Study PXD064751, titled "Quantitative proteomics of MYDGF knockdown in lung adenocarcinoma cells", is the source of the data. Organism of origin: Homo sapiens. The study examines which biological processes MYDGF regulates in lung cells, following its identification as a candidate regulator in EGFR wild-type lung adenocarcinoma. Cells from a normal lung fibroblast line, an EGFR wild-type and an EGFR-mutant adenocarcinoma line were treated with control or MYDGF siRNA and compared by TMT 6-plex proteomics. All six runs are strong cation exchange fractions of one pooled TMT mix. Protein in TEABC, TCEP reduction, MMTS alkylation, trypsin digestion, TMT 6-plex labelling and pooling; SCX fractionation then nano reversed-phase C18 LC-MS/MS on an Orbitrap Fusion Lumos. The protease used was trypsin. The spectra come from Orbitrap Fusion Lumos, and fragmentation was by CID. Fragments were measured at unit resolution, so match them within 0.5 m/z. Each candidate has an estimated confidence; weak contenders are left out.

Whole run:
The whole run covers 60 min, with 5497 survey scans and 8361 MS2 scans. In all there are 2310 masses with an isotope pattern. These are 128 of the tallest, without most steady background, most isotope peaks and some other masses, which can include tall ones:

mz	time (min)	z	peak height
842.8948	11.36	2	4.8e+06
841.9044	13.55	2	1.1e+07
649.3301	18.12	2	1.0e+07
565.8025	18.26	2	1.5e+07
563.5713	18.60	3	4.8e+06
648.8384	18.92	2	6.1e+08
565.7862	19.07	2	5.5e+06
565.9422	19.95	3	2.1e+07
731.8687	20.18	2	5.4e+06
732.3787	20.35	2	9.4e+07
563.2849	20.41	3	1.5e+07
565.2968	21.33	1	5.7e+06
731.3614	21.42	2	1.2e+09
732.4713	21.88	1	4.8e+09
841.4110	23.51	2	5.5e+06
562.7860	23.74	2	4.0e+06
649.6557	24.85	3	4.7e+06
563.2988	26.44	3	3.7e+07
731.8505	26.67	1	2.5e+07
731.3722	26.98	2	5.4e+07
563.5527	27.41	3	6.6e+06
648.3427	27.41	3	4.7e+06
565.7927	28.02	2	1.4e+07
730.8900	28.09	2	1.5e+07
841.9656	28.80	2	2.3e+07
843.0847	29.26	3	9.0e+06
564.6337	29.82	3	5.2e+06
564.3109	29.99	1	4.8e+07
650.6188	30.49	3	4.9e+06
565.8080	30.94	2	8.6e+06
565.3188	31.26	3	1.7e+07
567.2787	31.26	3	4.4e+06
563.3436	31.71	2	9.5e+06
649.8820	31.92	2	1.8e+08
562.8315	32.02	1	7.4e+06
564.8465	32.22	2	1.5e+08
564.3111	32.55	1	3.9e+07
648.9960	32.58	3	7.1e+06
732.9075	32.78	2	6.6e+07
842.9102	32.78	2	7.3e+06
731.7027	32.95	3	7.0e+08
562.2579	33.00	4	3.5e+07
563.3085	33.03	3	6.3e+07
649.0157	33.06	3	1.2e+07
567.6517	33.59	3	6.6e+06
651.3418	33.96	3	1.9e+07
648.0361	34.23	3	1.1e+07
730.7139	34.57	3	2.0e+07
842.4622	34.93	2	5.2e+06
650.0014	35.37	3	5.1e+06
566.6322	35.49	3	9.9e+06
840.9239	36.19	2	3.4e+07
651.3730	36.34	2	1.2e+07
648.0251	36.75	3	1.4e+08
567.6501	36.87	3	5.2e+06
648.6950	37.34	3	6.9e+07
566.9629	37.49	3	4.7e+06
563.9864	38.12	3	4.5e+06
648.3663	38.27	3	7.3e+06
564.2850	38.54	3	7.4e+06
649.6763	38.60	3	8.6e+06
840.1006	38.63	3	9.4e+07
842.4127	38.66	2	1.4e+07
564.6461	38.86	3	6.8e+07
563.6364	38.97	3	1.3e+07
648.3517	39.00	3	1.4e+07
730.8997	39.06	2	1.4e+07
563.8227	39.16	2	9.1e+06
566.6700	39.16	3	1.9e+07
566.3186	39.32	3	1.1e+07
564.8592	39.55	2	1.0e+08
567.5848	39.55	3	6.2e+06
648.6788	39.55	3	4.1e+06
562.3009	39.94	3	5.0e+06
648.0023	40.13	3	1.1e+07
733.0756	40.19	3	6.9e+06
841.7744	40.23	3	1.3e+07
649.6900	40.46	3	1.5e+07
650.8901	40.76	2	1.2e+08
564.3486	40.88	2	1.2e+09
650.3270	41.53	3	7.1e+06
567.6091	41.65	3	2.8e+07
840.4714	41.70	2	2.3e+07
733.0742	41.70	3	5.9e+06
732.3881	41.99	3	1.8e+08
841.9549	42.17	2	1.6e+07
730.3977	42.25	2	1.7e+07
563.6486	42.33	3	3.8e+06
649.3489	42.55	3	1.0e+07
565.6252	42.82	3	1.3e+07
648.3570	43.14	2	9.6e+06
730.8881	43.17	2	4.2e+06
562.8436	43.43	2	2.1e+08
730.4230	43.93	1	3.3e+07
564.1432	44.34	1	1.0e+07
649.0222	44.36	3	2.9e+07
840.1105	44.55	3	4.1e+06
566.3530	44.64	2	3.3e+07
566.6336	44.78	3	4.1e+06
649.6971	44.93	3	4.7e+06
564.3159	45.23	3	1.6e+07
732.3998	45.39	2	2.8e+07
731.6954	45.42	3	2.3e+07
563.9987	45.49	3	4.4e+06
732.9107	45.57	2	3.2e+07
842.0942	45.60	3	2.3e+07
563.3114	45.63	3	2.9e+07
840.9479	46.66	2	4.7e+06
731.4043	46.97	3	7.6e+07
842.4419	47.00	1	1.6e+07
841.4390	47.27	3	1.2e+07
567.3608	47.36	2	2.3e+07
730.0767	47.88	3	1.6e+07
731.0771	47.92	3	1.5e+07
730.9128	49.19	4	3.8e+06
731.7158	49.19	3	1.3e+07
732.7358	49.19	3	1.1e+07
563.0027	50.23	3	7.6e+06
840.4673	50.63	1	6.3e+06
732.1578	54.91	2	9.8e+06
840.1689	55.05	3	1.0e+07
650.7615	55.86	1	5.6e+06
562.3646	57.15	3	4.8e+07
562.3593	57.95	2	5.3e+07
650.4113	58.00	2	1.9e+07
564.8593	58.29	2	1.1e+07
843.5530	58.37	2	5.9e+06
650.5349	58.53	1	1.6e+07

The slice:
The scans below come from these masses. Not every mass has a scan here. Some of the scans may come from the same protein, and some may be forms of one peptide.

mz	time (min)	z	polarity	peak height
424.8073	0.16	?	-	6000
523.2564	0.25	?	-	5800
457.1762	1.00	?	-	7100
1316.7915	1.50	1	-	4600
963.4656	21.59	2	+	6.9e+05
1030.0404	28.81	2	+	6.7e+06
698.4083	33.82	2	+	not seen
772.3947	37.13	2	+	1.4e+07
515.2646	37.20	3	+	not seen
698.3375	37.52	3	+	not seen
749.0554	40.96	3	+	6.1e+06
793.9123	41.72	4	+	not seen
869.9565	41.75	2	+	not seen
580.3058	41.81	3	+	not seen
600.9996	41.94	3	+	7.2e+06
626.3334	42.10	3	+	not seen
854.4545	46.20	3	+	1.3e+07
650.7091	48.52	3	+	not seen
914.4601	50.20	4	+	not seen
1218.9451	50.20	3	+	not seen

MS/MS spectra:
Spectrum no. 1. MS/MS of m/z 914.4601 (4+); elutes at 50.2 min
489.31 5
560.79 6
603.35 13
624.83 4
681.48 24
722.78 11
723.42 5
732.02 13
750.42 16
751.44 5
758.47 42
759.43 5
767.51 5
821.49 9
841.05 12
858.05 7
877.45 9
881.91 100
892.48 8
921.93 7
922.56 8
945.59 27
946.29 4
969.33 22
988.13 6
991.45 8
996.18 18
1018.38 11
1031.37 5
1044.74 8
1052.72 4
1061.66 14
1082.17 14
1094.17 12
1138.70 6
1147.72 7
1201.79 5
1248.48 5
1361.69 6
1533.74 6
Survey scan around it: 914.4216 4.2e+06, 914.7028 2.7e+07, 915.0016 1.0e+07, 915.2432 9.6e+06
Interpreted peaks: {"758.47": "b12-H2O 2+", "681.48": "b10 2+", "750.42": "y4", "1061.66": "y16 2+", "603.35": "y3", "732.02": "b11 2+", "1094.17": "b17 2+", "841.05": "b13 2+", "821.49": "y5", "991.45": "b7", "1044.74": "b16 2+", "892.48": "y6", "1147.72": "y18 2+", "988.13": "y15 2+", "1361.69": "b10", "560.79": "b8 2+", "1138.70": "y18-H2O 2+", "1533.74": "b12", "1248.48": "b9", "489.31": "y2", "1201.79": "b19 2+", "751.44": "y4 13C", "624.83": "b9 2+"}
Candidates, best first: {"[TMT6plex]-VGTDM[Oxidation]LEEQITAFEDYVQSM[Oxidation]DVAAFNK[TMT6plex]I": "fairly confident"}
Protein: Elongation factor 1-beta (EEF1B2, P24534)

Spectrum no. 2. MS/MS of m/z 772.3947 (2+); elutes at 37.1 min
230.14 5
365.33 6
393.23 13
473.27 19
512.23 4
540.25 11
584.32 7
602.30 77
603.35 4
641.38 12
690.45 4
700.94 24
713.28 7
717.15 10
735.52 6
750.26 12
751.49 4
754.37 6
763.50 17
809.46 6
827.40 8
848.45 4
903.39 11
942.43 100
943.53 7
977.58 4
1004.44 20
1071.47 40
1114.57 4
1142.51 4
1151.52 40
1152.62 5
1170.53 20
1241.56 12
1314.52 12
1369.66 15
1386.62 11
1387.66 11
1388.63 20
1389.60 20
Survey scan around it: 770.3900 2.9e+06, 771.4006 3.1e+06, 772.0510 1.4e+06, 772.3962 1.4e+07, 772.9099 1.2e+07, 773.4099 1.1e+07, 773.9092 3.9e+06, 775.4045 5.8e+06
Interpreted peaks: {"942.43": "b5", "602.30": "y5", "1151.52": "y9", "1071.47": "b6", "1004.44": "y8", "1170.53": "b7", "473.27": "y4", "763.50": "precursor-H2O 2+", "1369.66": "b9", "393.23": "b1", "1241.56": "b8", "641.38": "b3", "540.25": "b2", "903.39": "y7", "717.15": "y6", "827.40": "b4", "584.32": "y5-H2O", "943.53": "b5 13C", "809.46": "b4-H2O", "365.33": "a1", "512.23": "a2", "603.35": "y5 13C", "1142.51": "a7"}
Candidates, best first: {"[TMT6plex]-YFTWDEVAQR": "confident"}
Protein: Acyl-CoA (8-3)-desaturase (FADS1, O60427)

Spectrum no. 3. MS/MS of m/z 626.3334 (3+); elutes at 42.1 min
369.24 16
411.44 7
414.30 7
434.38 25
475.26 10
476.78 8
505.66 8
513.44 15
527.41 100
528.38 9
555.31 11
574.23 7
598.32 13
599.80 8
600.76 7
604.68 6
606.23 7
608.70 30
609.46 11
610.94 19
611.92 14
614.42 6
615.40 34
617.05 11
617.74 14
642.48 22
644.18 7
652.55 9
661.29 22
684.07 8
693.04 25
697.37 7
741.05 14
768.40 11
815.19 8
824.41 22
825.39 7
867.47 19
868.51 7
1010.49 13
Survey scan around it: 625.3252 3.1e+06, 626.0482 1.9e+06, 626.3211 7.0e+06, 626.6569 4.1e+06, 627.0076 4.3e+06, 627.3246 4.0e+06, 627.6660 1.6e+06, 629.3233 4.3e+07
Interpreted peaks: {"527.41": "b7 2+ or a3", "608.70": "b8 2+", "693.04": "b10-H2O 2+", "434.38": "b6 2+", "661.29": "y6", "824.41": "y7", "867.47": "b6", "1010.49": "y8", "768.40": "b5", "555.31": "b3 or y9 2+", "475.26": "y4", "652.55": "b9 2+", "599.80": "b8-H2O 2+", "505.66": "y8 2+", "414.30": "a2", "574.23": "y5", "644.18": "y6-NH3", "825.39": "y7 13C", "868.51": "b6 13C"}
Candidates, best first: {"[TMT6plex]-DPIVNVWYSVNGER": "confident"}
Protein: Eukaryotic translation initiation factor 3 subunit I (EIF3I, Q13347)

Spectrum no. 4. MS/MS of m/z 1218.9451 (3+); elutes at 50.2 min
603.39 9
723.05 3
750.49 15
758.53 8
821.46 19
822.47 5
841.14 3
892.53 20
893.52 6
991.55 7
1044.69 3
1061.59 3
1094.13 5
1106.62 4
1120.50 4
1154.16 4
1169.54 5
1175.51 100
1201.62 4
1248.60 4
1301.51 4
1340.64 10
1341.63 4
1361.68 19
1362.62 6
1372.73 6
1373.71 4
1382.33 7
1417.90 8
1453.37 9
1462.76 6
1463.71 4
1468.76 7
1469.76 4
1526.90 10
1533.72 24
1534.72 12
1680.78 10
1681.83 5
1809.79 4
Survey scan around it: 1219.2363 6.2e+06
Same neutral mass as scan 1, at another charge and at about the same time. The peaks in common include scan 1's b16 2+, b17 2+, b19 2+, y3, y4, y5, y6 and y16 2+.
Interpreted peaks: {"1175.51": "b27 3+", "1533.72": "b12", "892.53": "y6", "1361.68": "b10", "821.46": "y5", "750.49": "y4", "1534.72": "b12 13C", "1340.64": "y10", "1526.90": "b25 2+", "1680.78": "b13", "1453.37": "b24 2+", "603.39": "y3", "1417.90": "b23 2+", "1382.33": "b22 2+", "1468.76": "y11", "1362.62": "b10 13C", "1462.76": "b11", "893.52": "y6 13C", "1681.83": "b13 13C", "1094.13": "b17 2+", "822.47": "y5 13C", "1341.63": "y10 13C", "1120.50": "b8", "1248.60": "b9", "1469.76": "y11 13C", "1809.79": "b14", "1106.62": "y8", "1201.62": "b19 2+", "1463.71": "b11 13C", "1044.69": "b16 2+", "1061.59": "y16 2+"}
Candidates, best first: {"[TMT6plex]-VGTDM[Oxidation]LEEQITAFEDYVQSM[Oxidation]DVAAFNK[TMT6plex]I": "confident"}
Protein: Elongation factor 1-beta (EEF1B2, P24534)

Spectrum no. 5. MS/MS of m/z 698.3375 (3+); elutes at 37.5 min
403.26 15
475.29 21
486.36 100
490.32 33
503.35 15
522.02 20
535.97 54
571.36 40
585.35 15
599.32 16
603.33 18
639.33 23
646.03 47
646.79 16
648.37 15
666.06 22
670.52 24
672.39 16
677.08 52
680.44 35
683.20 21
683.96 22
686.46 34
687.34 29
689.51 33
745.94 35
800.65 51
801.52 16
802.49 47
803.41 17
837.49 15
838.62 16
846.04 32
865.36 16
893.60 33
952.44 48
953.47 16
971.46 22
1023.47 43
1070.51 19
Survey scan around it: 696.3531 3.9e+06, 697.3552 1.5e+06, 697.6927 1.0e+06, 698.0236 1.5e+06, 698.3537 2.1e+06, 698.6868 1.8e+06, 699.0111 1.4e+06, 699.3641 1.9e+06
Interpreted peaks: {"952.44": "y8", "802.49": "b12 2+", "1023.47": "y9", "571.36": "b8 2+", "745.94": "b11 2+", "490.32": "y4", "893.60": "b14-H2O 2+", "846.04": "b13 2+", "971.46": "b6", "1070.51": "b7", "603.33": "y5", "865.36": "y7", "672.39": "b10 2+", "503.35": "y9-H2O 2+", "585.35": "y5-H2O", "403.26": "y3"}
Candidates, best first: {"[TMT6plex]-EFGFNM[Oxidation]VASDM[Oxidation]ISLDR": "fairly confident"}
Protein: N-acetylgalactosaminyltransferase 7 (GALNT7, Q86SF2)

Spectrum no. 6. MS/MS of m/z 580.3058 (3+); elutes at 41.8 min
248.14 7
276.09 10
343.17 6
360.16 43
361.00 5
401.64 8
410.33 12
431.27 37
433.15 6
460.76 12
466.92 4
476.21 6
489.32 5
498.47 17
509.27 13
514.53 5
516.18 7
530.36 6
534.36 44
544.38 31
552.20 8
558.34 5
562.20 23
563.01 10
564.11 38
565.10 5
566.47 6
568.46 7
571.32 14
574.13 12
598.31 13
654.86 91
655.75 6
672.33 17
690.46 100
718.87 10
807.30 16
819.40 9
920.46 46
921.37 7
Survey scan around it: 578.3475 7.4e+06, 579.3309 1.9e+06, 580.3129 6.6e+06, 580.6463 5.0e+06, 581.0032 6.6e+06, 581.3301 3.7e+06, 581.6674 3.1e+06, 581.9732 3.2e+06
Interpreted peaks: {"690.46": "b10 2+", "654.86": "b9 2+", "920.46": "b6", "534.36": "b7 2+", "360.16": "y3", "431.27": "y4", "544.38": "y5", "672.33": "y6", "807.30": "b5", "598.31": "b8 2+", "410.33": "y7 2+", "460.76": "b6 2+", "718.87": "b11 2+", "819.40": "y7", "921.37": "b6 13C", "343.17": "y3-NH3", "361.00": "y3 13C", "466.92": "y8 2+"}
Candidates, best first: {"[TMT6plex]-EEDFGLFQLAGQR": "confident"}
Protein: Glomulin (GLMN, Q92990)

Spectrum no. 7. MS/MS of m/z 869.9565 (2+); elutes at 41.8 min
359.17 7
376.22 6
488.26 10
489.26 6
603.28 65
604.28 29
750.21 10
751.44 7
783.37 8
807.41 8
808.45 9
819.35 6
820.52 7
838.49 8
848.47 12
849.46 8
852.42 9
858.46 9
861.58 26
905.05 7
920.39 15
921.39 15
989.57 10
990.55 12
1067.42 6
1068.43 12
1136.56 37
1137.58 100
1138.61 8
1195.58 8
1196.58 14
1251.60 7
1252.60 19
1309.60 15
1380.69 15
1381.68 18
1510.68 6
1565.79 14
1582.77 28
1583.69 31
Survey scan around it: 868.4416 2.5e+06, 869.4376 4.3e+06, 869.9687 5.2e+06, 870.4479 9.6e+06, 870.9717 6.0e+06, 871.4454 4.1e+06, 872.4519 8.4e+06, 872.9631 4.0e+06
Same neutral mass as scan 6, in a different charge state and at about the same time. The peaks in common include scan 6's b5, b6 and y7.
Interpreted peaks: {"603.28": "b3", "1136.56": "y10", "604.28": "b3 13C", "1380.69": "y12", "920.39": "b6", "989.57": "y9", "488.26": "b2", "750.21": "b4", "1195.58": "b8", "807.41": "b5", "359.17": "b1", "1251.60": "y11", "1067.42": "b7", "819.35": "y7"}
Candidates, best first: {"[TMT6plex]-EEDFGLFQLAGQR": "confident"}
Protein: Glomulin (GLMN, Q92990)

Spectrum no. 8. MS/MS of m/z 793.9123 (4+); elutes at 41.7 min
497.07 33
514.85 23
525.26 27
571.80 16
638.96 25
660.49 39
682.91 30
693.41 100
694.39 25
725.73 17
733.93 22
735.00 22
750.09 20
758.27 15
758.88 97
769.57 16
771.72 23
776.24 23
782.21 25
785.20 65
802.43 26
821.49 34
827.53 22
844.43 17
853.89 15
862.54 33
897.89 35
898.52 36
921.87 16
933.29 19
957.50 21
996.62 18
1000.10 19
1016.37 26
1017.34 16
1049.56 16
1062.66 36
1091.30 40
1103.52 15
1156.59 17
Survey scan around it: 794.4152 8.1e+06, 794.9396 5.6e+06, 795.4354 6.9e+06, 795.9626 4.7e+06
Interpreted peaks: {"693.41": "y4", "1091.30": "b19 2+", "1062.66": "b18 2+", "897.89": "b15 2+", "497.07": "y7 2+", "862.54": "b14 2+", "525.26": "y8 2+", "694.39": "y4 13C", "957.50": "b7", "1000.10": "y17-H2O 2+", "844.43": "b6", "1156.59": "b9", "1049.56": "y8"}
Candidates, best first: {"[TMT6plex]-VTN[Deamidated]GELLAQYM[Oxidation]ADAASELGPTTPYGK[TMT6plex]": "leaning"}
Protein: Endophilin-B2 (SH3GLB2, Q9NR46), if the peptide is right

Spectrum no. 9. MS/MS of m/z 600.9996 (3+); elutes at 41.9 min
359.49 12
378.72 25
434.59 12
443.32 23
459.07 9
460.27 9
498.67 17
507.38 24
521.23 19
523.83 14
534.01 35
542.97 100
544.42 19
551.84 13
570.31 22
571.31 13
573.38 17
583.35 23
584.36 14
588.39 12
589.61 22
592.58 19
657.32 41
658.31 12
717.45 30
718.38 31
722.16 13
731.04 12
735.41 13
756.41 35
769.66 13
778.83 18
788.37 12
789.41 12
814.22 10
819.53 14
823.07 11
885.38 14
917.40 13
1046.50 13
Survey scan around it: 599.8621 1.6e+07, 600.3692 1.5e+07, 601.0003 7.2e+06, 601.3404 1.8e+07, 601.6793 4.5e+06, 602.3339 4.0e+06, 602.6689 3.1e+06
Interpreted peaks: none made
Candidates, best first: none found

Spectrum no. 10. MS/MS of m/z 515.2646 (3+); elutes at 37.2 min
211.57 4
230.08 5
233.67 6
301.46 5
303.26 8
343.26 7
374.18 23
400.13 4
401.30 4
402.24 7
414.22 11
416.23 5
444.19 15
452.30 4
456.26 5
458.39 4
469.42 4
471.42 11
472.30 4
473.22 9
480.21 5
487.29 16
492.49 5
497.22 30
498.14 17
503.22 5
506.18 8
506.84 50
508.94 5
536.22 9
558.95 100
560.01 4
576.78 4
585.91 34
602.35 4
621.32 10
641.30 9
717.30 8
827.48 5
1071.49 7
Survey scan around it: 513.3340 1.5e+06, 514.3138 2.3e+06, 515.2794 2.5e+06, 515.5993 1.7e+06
The same neutral mass as scan 2, in a different charge state and at about the same time. Shared peaks include that scan's b3, b4, b6, y4, y5 and y6.
Interpreted peaks: {"585.91": "b7 2+", "374.18": "y3", "414.22": "b4 2+", "621.32": "b8 2+", "473.22": "y4", "641.30": "b3", "536.22": "b6 2+", "717.30": "y6", "303.26": "y2", "1071.49": "b6", "456.26": "y4-NH3", "503.22": "y8 2+", "827.48": "b4", "602.35": "y5", "452.30": "y7 2+"}
Candidates, best first: {"[TMT6plex]-YFTWDEVAQR": "confident"}
Protein: Acyl-CoA (8-3)-desaturase (FADS1, O60427)

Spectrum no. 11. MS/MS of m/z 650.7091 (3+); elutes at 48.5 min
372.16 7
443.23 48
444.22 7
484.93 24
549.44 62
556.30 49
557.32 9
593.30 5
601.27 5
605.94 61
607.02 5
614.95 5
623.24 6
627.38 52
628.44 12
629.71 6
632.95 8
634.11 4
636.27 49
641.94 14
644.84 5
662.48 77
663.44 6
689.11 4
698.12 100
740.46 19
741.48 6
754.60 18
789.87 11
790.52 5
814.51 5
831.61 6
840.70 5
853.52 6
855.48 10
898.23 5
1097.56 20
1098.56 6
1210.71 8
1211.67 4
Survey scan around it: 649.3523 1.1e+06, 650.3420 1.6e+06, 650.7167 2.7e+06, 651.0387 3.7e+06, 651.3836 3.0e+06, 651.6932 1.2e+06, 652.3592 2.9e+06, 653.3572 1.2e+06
Interpreted peaks: none made
Candidates, best first: no reliable match

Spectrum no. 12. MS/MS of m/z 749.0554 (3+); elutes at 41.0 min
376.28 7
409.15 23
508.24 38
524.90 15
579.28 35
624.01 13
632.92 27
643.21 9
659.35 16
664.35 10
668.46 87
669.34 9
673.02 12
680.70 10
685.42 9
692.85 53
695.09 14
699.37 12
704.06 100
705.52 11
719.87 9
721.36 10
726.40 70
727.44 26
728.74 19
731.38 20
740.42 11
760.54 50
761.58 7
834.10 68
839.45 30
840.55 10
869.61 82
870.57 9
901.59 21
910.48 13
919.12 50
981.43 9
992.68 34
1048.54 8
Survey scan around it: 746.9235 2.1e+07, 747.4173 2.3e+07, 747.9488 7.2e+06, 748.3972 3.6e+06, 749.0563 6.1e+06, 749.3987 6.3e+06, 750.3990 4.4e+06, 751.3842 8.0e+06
Interpreted peaks: {"704.06": "b12 2+", "668.46": "b11 2+", "869.61": "b15 2+", "726.40": "y6", "834.10": "b14 2+", "919.12": "b16 2+", "760.54": "b13 2+", "508.24": "y4", "579.28": "y5", "992.68": "b17 2+", "839.45": "y7", "632.92": "b10 2+", "727.44": "y6 13C", "409.15": "y3", "901.59": "b7", "659.35": "b11-H2O 2+", "524.90": "b8 2+", "695.09": "b12-H2O 2+", "624.01": "b10-H2O 2+", "910.48": "y8", "673.02": "y12 2+", "840.55": "y7 13C", "981.43": "y9", "1048.54": "b8"}
Candidates, best first: {"[TMT6plex]-AGIETTVM[Oxidation]TDAAIFAVM[Oxidation]SR": "confident"}
Protein: Translation initiation factor eIF2B subunit beta (EIF2B2, P49770)

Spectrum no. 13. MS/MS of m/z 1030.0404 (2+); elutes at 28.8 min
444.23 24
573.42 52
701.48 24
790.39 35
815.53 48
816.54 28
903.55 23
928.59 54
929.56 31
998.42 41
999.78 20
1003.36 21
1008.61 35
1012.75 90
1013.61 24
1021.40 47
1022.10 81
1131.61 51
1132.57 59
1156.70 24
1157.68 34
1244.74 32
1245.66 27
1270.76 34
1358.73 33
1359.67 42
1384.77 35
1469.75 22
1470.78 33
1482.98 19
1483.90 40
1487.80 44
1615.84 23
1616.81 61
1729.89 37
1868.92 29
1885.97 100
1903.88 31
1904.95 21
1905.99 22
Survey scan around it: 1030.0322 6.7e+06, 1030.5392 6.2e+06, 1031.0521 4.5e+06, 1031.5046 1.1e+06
Interpreted peaks: {"928.59": "b6", "573.42": "b3", "1131.61": "y10", "815.53": "b5", "1021.40": "precursor-H2O 2+", "790.39": "y7", "1358.73": "y12", "1244.74": "y11", "929.56": "b6 13C", "816.54": "b5 13C", "1245.66": "y11 13C", "444.23": "b2", "701.48": "b4", "1156.70": "b8", "903.55": "y8", "1615.84": "y14", "1469.75": "y13-NH3", "1482.98": "b11"}
Candidates, best first: {"[TMT6plex]-TIEQNINNLNVSEADR": "confident"}
Protein: Condensin complex subunit 2 (NCAPH, Q15003)

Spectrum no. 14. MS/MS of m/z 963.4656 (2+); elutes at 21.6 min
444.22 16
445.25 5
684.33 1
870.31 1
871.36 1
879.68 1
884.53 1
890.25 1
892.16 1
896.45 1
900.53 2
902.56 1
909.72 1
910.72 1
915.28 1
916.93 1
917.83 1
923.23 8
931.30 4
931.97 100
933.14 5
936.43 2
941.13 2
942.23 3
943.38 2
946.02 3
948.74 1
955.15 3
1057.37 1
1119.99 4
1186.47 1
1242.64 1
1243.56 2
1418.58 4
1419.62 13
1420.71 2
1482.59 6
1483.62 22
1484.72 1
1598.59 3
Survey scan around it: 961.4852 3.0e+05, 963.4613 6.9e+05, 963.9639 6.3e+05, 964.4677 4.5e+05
Interpreted peaks: {"444.22": "b2", "1482.59": "y12", "445.25": "b2 13C", "942.23": "y7", "943.38": "y7 13C"}
Candidates, best first: {"[TMT6plex]-VDPTVENEETFM[Oxidation]NR": "fairly confident"}
Protein: Mortality factor 4-like protein 1 (MORF4L1, Q9UBU8)

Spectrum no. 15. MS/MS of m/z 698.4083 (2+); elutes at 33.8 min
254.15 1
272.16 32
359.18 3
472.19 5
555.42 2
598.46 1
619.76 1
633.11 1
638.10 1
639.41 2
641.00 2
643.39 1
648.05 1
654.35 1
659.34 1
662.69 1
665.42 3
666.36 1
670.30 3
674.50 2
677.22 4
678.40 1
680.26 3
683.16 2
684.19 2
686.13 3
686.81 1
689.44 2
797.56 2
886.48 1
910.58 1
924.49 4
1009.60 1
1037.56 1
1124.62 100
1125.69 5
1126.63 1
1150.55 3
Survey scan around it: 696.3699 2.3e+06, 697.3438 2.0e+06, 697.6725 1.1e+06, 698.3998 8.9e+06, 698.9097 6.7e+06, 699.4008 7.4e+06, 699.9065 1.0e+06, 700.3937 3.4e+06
Interpreted peaks: {"1124.62": "b8", "272.16": "y2", "472.19": "b2", "1125.69": "b8 13C", "924.49": "y8", "670.30": "a4", "359.18": "b1", "689.44": "precursor-H2O 2+", "1009.60": "b7"}
Candidates, best first: {"[TMT6plex]-EIPEVLVDPR": "confident"}
Protein: Serine/threonine-protein kinase PLK1 (PLK1, P53350)

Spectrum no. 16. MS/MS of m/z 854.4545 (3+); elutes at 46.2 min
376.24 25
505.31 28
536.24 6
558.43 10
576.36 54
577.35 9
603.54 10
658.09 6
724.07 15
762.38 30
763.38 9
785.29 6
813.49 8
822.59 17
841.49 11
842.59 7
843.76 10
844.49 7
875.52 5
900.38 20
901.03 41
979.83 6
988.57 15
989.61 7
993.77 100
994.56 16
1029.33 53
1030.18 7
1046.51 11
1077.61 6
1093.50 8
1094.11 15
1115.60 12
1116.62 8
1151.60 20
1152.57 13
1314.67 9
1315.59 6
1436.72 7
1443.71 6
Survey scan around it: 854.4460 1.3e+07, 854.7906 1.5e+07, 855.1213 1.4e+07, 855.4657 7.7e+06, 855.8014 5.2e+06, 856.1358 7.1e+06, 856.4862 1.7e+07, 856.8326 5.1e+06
Interpreted peaks: {"993.77": "b14 2+", "576.36": "y3", "1029.33": "b15 2+", "762.38": "y4", "505.31": "y2", "376.24": "y1", "1151.60": "b8", "900.38": "b13 2+", "988.57": "b7", "1152.57": "b8 13C", "841.49": "b6", "558.43": "y3-H2O", "843.76": "b12 2+", "577.35": "y3 13C", "763.38": "y4 13C", "1314.67": "b9", "1093.50": "b16 2+", "813.49": "a6", "989.61": "b7 13C", "842.59": "b6 13C", "1315.59": "b9 13C", "1443.71": "b10", "658.09": "b9 2+", "875.52": "y5"}
Candidates, best first: {"[TMT6plex]-VINDGLFYYEQDLWAEK[TMT6plex]": "confident"}
Protein: La-related protein 1 (LARP1, Q6PKG0)

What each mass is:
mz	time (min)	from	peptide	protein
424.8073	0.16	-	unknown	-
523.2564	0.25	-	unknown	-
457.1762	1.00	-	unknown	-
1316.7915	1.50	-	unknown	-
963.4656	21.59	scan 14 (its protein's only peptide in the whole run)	[TMT6plex]-VDPTVENEETFM[Oxidation]NR	MORF4L1 (rests on one peptide)
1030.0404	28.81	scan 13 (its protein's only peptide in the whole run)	[TMT6plex]-TIEQNINNLNVSEADR	NCAPH (rests on one peptide)
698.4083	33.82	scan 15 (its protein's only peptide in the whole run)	[TMT6plex]-EIPEVLVDPR	PLK1 (rests on one peptide)
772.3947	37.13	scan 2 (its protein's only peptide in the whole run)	[TMT6plex]-YFTWDEVAQR	FADS1 (rests on one peptide)
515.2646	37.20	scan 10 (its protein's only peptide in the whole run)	[TMT6plex]-YFTWDEVAQR	FADS1 (rests on one peptide)
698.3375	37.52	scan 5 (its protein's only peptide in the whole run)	[TMT6plex]-EFGFNM[Oxidation]VASDM[Oxidation]ISLDR	GALNT7 (rests on one peptide)
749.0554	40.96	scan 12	[TMT6plex]-AGIETTVM[Oxidation]TDAAIFAVM[Oxidation]SR	EIF2B2
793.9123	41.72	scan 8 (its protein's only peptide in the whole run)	[TMT6plex]-VTN[Deamidated]GELLAQYM[Oxidation]ADAASELGPTTPYGK[TMT6plex] (uncertain)	SH3GLB2, if the peptide is right (rests on one peptide)
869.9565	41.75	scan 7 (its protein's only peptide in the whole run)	[TMT6plex]-EEDFGLFQLAGQR	GLMN (rests on one peptide)
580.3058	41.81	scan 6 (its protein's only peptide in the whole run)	[TMT6plex]-EEDFGLFQLAGQR	GLMN (rests on one peptide)
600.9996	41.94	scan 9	unknown	-
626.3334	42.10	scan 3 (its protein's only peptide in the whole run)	[TMT6plex]-DPIVNVWYSVNGER	EIF3I (rests on one peptide)
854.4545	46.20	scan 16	[TMT6plex]-VINDGLFYYEQDLWAEK[TMT6plex]	LARP1
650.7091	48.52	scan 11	unknown	-
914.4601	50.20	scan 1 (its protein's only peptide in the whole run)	[TMT6plex]-VGTDM[Oxidation]LEEQITAFEDYVQSM[Oxidation]DVAAFNK[TMT6plex]I	EEF1B2 (rests on one peptide)
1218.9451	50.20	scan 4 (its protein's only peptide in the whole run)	[TMT6plex]-VGTDM[Oxidation]LEEQITAFEDYVQSM[Oxidation]DVAAFNK[TMT6plex]I	EEF1B2 (rests on one peptide)